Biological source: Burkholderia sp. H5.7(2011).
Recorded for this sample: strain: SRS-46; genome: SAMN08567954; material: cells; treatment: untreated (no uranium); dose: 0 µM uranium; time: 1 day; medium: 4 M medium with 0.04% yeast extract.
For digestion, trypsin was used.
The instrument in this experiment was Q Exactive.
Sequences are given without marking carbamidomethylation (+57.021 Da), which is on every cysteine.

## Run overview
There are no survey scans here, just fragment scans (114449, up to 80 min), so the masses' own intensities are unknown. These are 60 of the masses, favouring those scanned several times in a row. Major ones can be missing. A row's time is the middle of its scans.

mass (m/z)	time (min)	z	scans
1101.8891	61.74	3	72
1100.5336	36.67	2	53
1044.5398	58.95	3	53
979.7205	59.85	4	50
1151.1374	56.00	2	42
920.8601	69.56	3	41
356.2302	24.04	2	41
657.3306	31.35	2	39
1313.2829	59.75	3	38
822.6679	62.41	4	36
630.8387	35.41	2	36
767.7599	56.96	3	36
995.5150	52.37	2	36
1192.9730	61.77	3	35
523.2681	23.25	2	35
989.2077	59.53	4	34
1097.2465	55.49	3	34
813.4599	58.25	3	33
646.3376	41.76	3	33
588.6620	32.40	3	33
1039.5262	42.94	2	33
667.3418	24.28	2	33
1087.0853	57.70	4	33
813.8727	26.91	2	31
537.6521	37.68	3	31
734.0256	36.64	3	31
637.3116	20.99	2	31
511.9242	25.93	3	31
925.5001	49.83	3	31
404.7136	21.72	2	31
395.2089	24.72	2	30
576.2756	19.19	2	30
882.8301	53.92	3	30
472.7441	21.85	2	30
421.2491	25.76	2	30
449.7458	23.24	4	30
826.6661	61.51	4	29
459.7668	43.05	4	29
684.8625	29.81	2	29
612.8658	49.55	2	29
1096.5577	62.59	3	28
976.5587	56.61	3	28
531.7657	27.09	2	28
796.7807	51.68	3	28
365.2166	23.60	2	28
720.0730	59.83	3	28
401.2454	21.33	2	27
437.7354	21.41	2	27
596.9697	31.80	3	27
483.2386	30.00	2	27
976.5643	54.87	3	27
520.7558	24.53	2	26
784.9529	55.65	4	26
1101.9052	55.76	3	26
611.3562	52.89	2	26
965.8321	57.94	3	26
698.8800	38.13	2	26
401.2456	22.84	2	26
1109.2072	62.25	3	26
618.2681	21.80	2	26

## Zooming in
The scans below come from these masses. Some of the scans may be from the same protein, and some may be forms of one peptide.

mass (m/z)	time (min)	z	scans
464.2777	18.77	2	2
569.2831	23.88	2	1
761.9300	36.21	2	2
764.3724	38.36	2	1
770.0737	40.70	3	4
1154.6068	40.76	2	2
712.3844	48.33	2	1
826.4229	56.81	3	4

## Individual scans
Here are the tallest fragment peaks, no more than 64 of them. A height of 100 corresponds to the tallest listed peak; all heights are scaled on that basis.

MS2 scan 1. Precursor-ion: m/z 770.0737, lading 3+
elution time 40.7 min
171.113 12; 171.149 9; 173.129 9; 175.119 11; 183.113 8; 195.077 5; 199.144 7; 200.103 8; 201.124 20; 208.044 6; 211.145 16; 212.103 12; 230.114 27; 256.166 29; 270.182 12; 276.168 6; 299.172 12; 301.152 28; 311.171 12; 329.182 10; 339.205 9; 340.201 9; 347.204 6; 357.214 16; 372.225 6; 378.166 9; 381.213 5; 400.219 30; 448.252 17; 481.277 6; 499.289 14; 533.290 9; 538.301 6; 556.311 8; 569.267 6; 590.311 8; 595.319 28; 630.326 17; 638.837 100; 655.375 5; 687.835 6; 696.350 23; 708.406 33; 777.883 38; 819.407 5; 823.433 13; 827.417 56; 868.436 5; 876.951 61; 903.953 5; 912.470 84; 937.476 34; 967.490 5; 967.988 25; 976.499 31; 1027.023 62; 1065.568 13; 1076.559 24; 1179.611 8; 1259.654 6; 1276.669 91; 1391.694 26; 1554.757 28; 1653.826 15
Annotated peaks: 171.113 is int AV; 171.149 is int VV-CO; 173.129 is int VT-CO; 175.119 is y_1; 183.113 is int VT-H2O; 199.144 is int VV; 200.103 is int QA; 201.124 is int VT; 212.103 is int PN; 230.114 is int TQ; 256.166 is b_3; 270.182 is int AVV; 276.168 is y_2; 299.172 is int QAV; 301.152 is int TQA; 311.171 is int VTQ-H2O; 329.182 is int VTQ; 339.205 is b_4-H2O; 340.201 is int PNK; 347.204 is y_3; 357.214 is b_4; 378.166 is int VYD; 400.219 is int VTQA; 448.252 is y_4; 533.290 is y_9(2+); 538.301 is b_6-H2O; 556.311 is b_6; 569.267 is int PNKND; 590.311 is y_10(2+); 595.319 is y_5; 630.326 is y_11-NH3(2+); 638.837 is y_11(2+); 655.375 is b_7; 687.835 is y_12-NH3(2+); 696.350 is y_12(2+); 708.406 is y_6; 777.883 is y_13(2+); 823.433 is y_7; 827.417 is y_14(2+); 868.436 is y_15-NH3(2+); 876.951 is y_15(2+); 903.953 is y_16-NH3(2+); 912.470 is y_16(2+); 937.476 is y_8; 967.490 is y_17-H2O(2+); 967.988 is y_17-NH3(2+); 976.499 is y_17(2+); 1027.023 is y_18(2+); 1065.568 is y_9; 1076.559 is y_19(2+); 1179.611 is y_10; 1276.669 is y_11; 1391.694 is y_12; 1554.757 is y_13; 1653.826 is y_14
Sequence: GVVTQAVVYDPNKNDLFTATR [0.99]

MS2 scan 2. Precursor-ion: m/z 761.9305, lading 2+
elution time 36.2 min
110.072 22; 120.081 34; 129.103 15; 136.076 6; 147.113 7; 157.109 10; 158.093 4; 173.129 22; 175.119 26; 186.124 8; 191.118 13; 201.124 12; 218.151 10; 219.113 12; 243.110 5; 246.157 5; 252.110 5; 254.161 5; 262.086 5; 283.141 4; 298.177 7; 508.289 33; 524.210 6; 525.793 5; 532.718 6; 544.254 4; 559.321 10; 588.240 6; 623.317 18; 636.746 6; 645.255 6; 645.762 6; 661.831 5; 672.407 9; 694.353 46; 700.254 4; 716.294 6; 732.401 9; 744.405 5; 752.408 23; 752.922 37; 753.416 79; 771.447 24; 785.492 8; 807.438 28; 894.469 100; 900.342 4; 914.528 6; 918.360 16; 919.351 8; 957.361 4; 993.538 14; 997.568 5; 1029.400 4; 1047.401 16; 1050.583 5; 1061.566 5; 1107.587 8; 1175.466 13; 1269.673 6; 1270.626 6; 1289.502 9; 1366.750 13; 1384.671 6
Annotated peaks: none
Sequence: no confident match
Seems to contain ions of: TVNM[Oxidation]M[Oxidation]ELINNIAK/2 at m/z 761.89, with 147.113 is y_1; 201.124 is b_2; 218.151 is y_2; 559.321 is y_5; 672.407 is y_6; 785.492 is y_7; 914.528 is y_8; 1061.566 is y_9

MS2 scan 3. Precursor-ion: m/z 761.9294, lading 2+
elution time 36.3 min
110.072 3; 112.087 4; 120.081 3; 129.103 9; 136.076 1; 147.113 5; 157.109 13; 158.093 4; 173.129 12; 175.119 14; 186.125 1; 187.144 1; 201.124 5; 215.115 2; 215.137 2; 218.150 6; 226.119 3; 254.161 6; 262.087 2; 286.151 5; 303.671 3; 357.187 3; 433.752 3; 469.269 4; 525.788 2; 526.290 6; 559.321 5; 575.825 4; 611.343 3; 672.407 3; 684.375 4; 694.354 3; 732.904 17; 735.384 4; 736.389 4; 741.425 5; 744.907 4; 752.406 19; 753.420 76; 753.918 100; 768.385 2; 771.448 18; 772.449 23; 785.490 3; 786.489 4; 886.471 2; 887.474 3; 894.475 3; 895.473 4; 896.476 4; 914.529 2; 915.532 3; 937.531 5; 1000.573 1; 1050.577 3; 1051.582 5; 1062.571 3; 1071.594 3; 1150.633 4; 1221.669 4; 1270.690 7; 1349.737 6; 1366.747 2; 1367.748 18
Annotated peaks: 112.087 is R-NH3 immonium; 157.109 is y_1-H2O; 158.093 is y_1-NH3; 175.119 is y_1; 215.115 is y_2-NH3; 226.119 is int PGA; 254.161 is b_2; 286.151 is y_3-NH3; 357.187 is y_4-NH3; 525.788 is b_11(2+); 735.384 is b_8-NH3; 752.406 is b_8; 753.420 is prec-NH3(2+); 753.918 is prec-NH3(2+)+i; 771.448 is y_8; 886.471 is y_9; 1050.577 is b_11; 1366.747 is y_15
Sequence: RPGAAALDLANVAAGR [0.90]
Probably mixed in: TVNM[Oxidation]M[Oxidation]ELINNIAK/2 at m/z 761.89, with 147.113 is y_1; 201.124 is b_2; 218.150 is y_2; 559.321 is y_5; 672.407 is y_6; 785.490 is y_7; 914.529 is y_8

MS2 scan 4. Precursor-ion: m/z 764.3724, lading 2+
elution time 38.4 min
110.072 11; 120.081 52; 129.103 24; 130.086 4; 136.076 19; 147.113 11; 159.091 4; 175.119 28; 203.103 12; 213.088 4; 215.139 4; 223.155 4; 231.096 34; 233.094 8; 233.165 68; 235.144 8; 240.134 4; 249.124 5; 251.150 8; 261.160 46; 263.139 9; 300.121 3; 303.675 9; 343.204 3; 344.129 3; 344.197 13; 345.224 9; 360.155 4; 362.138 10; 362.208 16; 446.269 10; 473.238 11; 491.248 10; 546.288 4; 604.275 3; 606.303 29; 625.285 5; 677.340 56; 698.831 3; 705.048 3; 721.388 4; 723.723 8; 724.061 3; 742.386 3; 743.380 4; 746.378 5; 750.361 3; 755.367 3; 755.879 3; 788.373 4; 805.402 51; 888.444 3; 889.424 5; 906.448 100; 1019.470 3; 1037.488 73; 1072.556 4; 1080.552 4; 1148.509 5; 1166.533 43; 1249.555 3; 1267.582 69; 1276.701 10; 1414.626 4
Annotated peaks: 120.081 is F immonium; 175.119 is y_1; 203.103 is int TE-CO; 213.088 is int TE-H2O; 231.096 is int TE; 233.094 is int MT; 233.165 is a_2; 249.124 is int FT; 261.160 is b_2; 344.129 is int TEM-H2O; 344.197 is b_3-H2O; 345.224 is y_3; 362.138 is int TEM; 362.208 is b_3; 446.269 is y_4; 473.238 is b_4-H2O; 491.248 is b_4; 604.275 is b_5-H2O; 606.303 is y_5; 625.285 is y_11-H2O(2+); 677.340 is y_6; 755.367 is prec-H2O(2+); 788.373 is y_7-NH3; 805.402 is y_7; 888.444 is y_8-H2O; 889.424 is y_8-NH3; 906.448 is y_8; 1019.470 is y_9-H2O; 1037.488 is y_9; 1148.509 is y_10-H2O; 1166.533 is y_10; 1267.582 is y_11
Sequence: LFTEMTQACTGLR [0.99]

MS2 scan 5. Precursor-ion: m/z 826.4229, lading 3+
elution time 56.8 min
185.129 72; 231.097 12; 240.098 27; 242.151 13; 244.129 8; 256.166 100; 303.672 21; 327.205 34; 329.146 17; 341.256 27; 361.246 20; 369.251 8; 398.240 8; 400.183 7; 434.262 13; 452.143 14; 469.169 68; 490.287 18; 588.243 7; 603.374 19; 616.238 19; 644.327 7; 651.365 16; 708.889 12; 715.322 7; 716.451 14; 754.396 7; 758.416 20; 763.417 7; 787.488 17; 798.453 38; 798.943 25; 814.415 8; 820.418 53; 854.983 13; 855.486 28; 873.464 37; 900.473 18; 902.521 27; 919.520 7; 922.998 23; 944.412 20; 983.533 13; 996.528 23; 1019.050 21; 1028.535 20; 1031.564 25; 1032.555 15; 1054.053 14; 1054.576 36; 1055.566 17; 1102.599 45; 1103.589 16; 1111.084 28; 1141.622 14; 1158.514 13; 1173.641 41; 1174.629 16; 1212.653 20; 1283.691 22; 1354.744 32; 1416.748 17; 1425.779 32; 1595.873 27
Annotated peaks: 185.129 is int AI; 231.097 is int TE; 240.098 is b_2-NH3; 244.129 is int DK; 361.246 is y_3; 469.169 is b_4-NH3; 490.287 is y_4; 603.374 is y_5; 616.238 is b_5-NH3; 651.365 is y_12(2+); 708.889 is y_13(2+); 715.322 is b_13-NH3(2+); 716.451 is y_6; 758.416 is y_14(2+); 787.488 is y_7; 814.415 is y_15-NH3(2+); 820.418 is prec-H2O(3+); 873.464 is y_16(2+); 902.521 is y_8; 922.998 is y_17(2+); 944.412 is b_8-H2O; 996.528 is y_18(2+); 1031.564 is y_9; 1054.053 is y_19(2+); 1102.599 is y_10; 1111.084 is y_20(2+); 1158.514 is b_10-H2O; 1173.641 is y_11; 1416.748 is y_13
Sequence: QQNDFVTEVDKAAEDAIIETLK [0.99]

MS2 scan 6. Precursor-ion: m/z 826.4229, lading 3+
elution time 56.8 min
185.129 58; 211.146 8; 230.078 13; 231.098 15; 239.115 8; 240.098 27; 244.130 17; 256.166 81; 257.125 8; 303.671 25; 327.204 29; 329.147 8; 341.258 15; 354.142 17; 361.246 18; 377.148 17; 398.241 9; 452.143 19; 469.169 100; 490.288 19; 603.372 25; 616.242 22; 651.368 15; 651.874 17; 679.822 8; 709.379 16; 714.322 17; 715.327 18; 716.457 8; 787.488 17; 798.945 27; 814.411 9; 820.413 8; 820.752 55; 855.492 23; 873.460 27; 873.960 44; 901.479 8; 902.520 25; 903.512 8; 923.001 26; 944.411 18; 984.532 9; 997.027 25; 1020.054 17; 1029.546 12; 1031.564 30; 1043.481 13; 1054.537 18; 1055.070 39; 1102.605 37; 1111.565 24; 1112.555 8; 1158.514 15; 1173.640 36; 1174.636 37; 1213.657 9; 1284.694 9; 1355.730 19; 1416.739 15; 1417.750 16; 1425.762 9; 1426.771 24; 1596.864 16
The same precursor as scan 5 and at about the same time. The peaks in common include scan 5's y_8, y_9, y_10, y_11, y_12(2+), y_13, y_16(2+) and y_17(2+).
Annotated peaks: 185.129 is int AI; 230.078 is int ND; 231.098 is int TE; 239.115 is b_2-H2O; 240.098 is b_2-NH3; 244.130 is int DK; 257.125 is b_2; 354.142 is b_3-NH3; 361.246 is y_3; 377.148 is int NDF; 469.169 is b_4-NH3; 490.288 is y_4; 603.372 is y_5; 616.242 is b_5-NH3; 651.368 is y_12(2+); 651.874 is y_12(2+)+i; 679.822 is b_12-NH3(2+); 714.322 is b_6-H2O; 715.327 is b_13-NH3(2+); 716.457 is y_6; 787.488 is y_7; 820.413 is prec-H2O(3+); 820.752 is prec-NH3(3+); 873.460 is y_16(2+); 873.960 is y_16(2+)+i; 902.520 is y_8; 923.001 is y_17(2+); 944.411 is b_8-H2O; 1031.564 is y_9; 1043.481 is b_9-H2O; 1102.605 is y_10; 1158.514 is b_10-H2O; 1173.640 is y_11; 1174.636 is y_11+i; 1284.694 is y_12-NH3; 1416.739 is y_13; 1417.750 is y_13+i
Sequence: QQNDFVTEVDKAAEDAIIETLK [0.99]

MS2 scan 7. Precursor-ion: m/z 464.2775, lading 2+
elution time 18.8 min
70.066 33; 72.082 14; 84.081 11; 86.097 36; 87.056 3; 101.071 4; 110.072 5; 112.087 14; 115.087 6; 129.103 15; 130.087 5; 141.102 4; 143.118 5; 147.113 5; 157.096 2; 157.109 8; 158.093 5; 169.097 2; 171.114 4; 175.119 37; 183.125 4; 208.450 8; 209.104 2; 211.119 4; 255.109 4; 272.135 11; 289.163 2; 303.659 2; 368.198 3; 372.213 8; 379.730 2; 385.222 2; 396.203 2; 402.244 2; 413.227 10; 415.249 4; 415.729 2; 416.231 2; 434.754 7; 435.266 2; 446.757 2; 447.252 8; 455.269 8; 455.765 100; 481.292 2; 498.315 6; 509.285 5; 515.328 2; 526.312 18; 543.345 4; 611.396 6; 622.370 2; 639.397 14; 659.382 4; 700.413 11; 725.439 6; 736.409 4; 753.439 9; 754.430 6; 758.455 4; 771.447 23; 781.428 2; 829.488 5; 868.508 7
Annotated peaks: 86.097 is L/I immonium; 87.056 is N immonium; 101.071 is Q immonium; 112.087 is R-NH3 immonium; 157.109 is y_1-H2O; 158.093 is y_1-NH3; 175.119 is y_1; 211.119 is b_2-NH3; 272.135 is y_2-NH3; 289.163 is y_2; 385.222 is y_3-NH3; 396.203 is b_4-NH3; 402.244 is y_3; 413.227 is b_4; 455.269 is prec-H2O(2+); 455.765 is prec-NH3(2+); 498.315 is a_5; 509.285 is b_5-NH3; 515.328 is y_4; 526.312 is b_5; 611.396 is a_6; 622.370 is b_6-NH3; 639.397 is b_6; 700.413 is y_6; 725.439 is a_7; 736.409 is b_7-NH3; 753.439 is b_7; 754.430 is y_7-NH3; 771.447 is y_7
Sequence: RAGQIINR [0.99]

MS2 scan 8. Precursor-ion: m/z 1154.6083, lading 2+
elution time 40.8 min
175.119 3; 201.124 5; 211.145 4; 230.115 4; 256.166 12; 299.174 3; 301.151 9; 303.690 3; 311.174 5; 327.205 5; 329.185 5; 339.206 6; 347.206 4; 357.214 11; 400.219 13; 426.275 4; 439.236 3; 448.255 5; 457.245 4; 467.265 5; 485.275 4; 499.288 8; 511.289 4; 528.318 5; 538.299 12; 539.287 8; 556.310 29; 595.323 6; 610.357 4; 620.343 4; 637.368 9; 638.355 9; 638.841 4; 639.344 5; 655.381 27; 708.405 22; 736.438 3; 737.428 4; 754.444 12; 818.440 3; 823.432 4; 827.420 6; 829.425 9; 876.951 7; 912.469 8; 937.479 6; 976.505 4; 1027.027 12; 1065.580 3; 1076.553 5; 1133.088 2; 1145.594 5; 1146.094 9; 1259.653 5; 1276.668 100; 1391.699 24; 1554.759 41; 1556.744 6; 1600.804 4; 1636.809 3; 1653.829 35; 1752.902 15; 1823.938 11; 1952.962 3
The same neutral mass as scan 1, at another charge and at about the same time. Recurring here: that scan's y_13, y_14, y_14(2+), y_15(2+), y_16(2+), y_17(2+), y_18(2+) and y_19(2+).
Annotated peaks: 175.119 is y_1; 201.124 is int VT; 230.115 is int TQ; 256.166 is b_3; 299.174 is int QAV; 301.151 is int TQA; 311.174 is int VTQ-H2O; 329.185 is int VTQ; 339.206 is b_4-H2O; 347.206 is y_3; 357.214 is b_4; 400.219 is int VTQA; 448.255 is y_4; 467.265 is b_5-H2O; 485.275 is b_5; 528.318 is a_6; 538.299 is b_6-H2O; 539.287 is b_6-NH3; 556.310 is b_6; 595.323 is y_5; 637.368 is b_7-H2O; 638.355 is b_7-NH3; 638.841 is y_11(2+); 639.344 is y_11(2+)+i; 655.381 is b_7; 708.405 is y_6; 736.438 is b_8-H2O; 737.428 is b_8-NH3; 754.444 is b_8; 823.432 is y_7; 827.420 is y_14(2+); 876.951 is y_15(2+); 912.469 is y_16(2+); 937.479 is y_8; 976.505 is y_17(2+); 1027.027 is y_18(2+); 1065.580 is y_9; 1076.553 is y_19(2+); 1145.594 is prec-H2O(2+); 1146.094 is prec-NH3(2+); 1259.653 is y_11-NH3; 1276.668 is y_11; 1391.699 is y_12; 1554.759 is y_13; 1600.804 is b_15; 1636.809 is y_14-NH3; 1653.829 is y_14; 1752.902 is y_15; 1823.938 is y_16
Sequence: GVVTQAVVYDPNKNDLFTATR [0.99]

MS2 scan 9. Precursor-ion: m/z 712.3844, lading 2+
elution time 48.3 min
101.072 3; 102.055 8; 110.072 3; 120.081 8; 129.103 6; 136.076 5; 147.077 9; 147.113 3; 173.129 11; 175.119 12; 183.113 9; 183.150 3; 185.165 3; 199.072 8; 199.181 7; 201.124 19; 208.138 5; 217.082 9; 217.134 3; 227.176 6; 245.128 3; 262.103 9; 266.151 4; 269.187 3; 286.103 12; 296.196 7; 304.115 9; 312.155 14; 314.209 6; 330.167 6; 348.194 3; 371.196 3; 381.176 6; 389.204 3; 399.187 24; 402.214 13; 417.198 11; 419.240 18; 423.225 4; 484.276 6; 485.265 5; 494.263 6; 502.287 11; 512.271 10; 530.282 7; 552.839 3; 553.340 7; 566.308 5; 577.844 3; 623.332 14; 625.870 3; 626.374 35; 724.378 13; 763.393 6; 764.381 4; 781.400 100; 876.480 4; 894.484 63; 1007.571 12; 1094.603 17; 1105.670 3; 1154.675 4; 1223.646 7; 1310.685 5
Annotated peaks: 102.055 is E immonium; 120.081 is F immonium; 173.129 is a_2; 175.119 is y_1; 183.113 is b_2-H2O; 199.072 is int SE-H2O; 199.181 is int LI-CO; 201.124 is b_2; 217.082 is int SE; 217.134 is int FP-CO; 227.176 is int LI; 245.128 is int FP; 286.103 is int SES-H2O; 296.196 is int SLI-H2O; 304.115 is int SES; 312.155 is b_3-H2O; 314.209 is int SLI; 330.167 is b_3; 389.204 is a_4; 399.187 is b_4-H2O; 402.214 is y_3-NH3; 417.198 is b_4; 419.240 is y_3; 502.287 is a_5; 512.271 is b_5-H2O; 530.282 is b_5; 566.308 is y_4; 623.332 is y_5; 724.378 is y_6; 763.393 is y_7-H2O; 764.381 is y_7-NH3; 781.400 is y_7; 876.480 is y_8-H2O; 894.484 is y_8; 1007.571 is y_9; 1094.603 is y_10; 1223.646 is y_11; 1310.685 is y_12
Sequence: LSESLIGTGFPFR [0.99]

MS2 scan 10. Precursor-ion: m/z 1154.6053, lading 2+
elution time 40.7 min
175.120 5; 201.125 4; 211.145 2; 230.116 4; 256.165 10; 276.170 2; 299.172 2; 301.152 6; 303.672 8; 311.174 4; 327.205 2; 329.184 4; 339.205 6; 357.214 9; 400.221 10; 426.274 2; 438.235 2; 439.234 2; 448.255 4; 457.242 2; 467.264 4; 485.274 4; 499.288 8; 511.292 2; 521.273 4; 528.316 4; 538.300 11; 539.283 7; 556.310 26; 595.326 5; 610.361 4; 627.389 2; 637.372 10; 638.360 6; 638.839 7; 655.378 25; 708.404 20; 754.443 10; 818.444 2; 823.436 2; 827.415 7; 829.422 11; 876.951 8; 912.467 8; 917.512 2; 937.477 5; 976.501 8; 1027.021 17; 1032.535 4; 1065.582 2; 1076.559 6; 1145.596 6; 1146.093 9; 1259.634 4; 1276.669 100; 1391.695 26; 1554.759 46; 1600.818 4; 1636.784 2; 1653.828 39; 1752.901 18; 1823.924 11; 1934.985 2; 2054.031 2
Same neutral mass as scan 1, in a different charge state and at about the same time. The peaks in common include that scan's y_13, y_14, y_14(2+), y_15(2+), y_16(2+), y_17(2+), y_18(2+) and y_19(2+).
Annotated peaks: 175.120 is y_1; 201.125 is int VT; 230.116 is int TQ; 256.165 is b_3; 276.170 is y_2; 299.172 is int QAV; 301.152 is int TQA; 311.174 is int VTQ-H2O; 329.184 is int VTQ; 339.205 is b_4-H2O; 357.214 is b_4; 400.221 is int VTQA; 448.255 is y_4; 467.264 is b_5-H2O; 485.274 is b_5; 528.316 is a_6; 538.300 is b_6-H2O; 539.283 is b_6-NH3; 556.310 is b_6; 595.326 is y_5; 627.389 is a_7; 637.372 is b_7-H2O; 638.360 is b_7-NH3; 638.839 is y_11(2+); 655.378 is b_7; 708.404 is y_6; 754.443 is b_8; 823.436 is y_7; 827.415 is y_14(2+); 876.951 is y_15(2+); 912.467 is y_16(2+); 917.512 is b_9; 937.477 is y_8; 976.501 is y_17(2+); 1027.021 is y_18(2+); 1032.535 is b_10; 1065.582 is y_9; 1076.559 is y_19(2+); 1145.596 is prec-H2O(2+); 1146.093 is prec-NH3(2+); 1259.634 is y_11-NH3; 1276.669 is y_11; 1391.695 is y_12; 1554.759 is y_13; 1600.818 is b_15; 1636.784 is y_14-NH3; 1653.828 is y_14; 1752.901 is y_15; 1823.924 is y_16; 1934.985 is y_17-NH3
Sequence: GVVTQAVVYDPNKNDLFTATR [0.99]

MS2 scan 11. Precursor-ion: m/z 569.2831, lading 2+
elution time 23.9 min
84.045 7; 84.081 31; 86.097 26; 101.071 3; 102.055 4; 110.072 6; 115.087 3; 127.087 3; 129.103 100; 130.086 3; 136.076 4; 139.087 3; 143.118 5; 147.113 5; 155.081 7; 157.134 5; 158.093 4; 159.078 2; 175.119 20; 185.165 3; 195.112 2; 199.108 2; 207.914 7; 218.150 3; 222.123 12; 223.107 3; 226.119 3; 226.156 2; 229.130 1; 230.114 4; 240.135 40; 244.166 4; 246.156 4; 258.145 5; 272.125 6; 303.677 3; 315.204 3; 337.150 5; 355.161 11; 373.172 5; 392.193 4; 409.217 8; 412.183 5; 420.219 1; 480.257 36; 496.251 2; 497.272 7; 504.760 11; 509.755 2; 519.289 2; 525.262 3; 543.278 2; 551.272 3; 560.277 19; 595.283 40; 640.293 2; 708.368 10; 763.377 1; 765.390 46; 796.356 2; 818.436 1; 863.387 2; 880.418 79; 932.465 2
Annotated peaks: 84.045 is E-H2O immonium; 84.081 is K-NH3 immonium; 86.097 is L/I immonium; 102.055 is a_1; 136.076 is Y immonium; 158.093 is y_1-NH3; 175.119 is y_1; 229.130 is y_2-NH3; 240.135 is b_2-H2O; 246.156 is y_2; 258.145 is b_2; 355.161 is b_3-H2O; 373.172 is b_3; 392.193 is y_3-NH3; 409.217 is y_3; 412.183 is b_4-H2O; 480.257 is y_4; 496.251 is y_9-NH3(2+); 504.760 is y_9(2+); 543.278 is b_5; 560.277 is prec-H2O(2+); 595.283 is y_5; 640.293 is b_6-H2O; 708.368 is y_6; 765.390 is y_7; 863.387 is y_8-NH3; 880.418 is y_8
Sequence: EKDGLDAYAR [0.99]

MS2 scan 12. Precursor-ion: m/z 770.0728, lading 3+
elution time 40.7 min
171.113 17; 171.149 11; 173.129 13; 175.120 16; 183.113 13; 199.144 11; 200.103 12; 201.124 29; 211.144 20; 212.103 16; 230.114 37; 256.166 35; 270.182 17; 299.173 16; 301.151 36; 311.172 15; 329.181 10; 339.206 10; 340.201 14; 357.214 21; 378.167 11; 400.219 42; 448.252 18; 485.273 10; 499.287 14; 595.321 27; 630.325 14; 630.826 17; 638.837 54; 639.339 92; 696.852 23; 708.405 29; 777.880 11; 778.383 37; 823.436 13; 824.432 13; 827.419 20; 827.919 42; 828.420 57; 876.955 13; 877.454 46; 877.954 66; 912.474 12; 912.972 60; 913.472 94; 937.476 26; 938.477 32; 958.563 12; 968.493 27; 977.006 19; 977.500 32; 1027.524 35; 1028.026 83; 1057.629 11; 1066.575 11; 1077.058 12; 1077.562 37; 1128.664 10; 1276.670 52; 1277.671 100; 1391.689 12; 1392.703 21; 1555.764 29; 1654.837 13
Same neutral mass as scan 10, at another charge and at about the same time. Shared peaks include scan 10's y_7, y_8, y_11, y_11(2+), y_12, y_14(2+), y_15(2+) and y_16(2+).
Annotated peaks: 175.120 is y_1; 256.166 is b_3; 270.182 is int AVV; 299.173 is int QAV; 301.151 is int TQA; 311.172 is int VTQ-H2O; 329.181 is int VTQ; 339.206 is b_4-H2O; 340.201 is int PNK; 357.214 is b_4; 378.167 is int VYD; 400.219 is int VTQA; 448.252 is y_4; 485.273 is b_5; 595.321 is y_5; 630.325 is y_11-NH3(2+); 630.826 is y_11-NH3(2+)+i; 638.837 is y_11(2+); 708.405 is y_6; 777.880 is y_13(2+); 823.436 is y_7; 824.432 is y_7+i; 827.419 is y_14(2+); 876.955 is y_15(2+); 912.474 is y_16(2+); 937.476 is y_8; 1276.670 is y_11; 1391.689 is y_12
Sequence: GVVTQAVVYDPNKNDLFTATR [0.99]

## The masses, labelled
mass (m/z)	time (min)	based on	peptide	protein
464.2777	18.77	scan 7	RAGQIINR	Inositol-1-monophosphatase (A0AAW3NDE4)
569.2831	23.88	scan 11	EKDGLDAYAR	Inositol-1-monophosphatase (A0AAW3NDE4)
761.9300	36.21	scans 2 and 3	RPGAAALDLANVAAGR	Inositol-1-monophosphatase (A0AAW3NDE4)
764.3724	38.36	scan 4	LFTEMTQACTGLR	Inositol-1-monophosphatase (A0AAW3NDE4)
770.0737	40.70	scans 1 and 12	GVVTQAVVYDPNKNDLFTATR	Inositol-1-monophosphatase (A0AAW3NDE4)
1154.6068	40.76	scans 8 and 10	GVVTQAVVYDPNKNDLFTATR	Inositol-1-monophosphatase (A0AAW3NDE4)
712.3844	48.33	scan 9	LSESLIGTGFPFR	Inositol-1-monophosphatase (A0AAW3NDE4)
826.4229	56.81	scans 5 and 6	QQNDFVTEVDKAAEDAIIETLK	Inositol-1-monophosphatase (A0AAW3NDE4)

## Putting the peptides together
- Scans 1, 3, 4, 5, 6, 7, 8, 9, 10, 11 and 12: 7 peptides of Inositol-1-monophosphatase (WK53_28615, A0AAW3NDE4, Burkholderia ubonensis). These scans cover residues 14-21, 35-56, 108-128 and 147-198 of its 267 residues.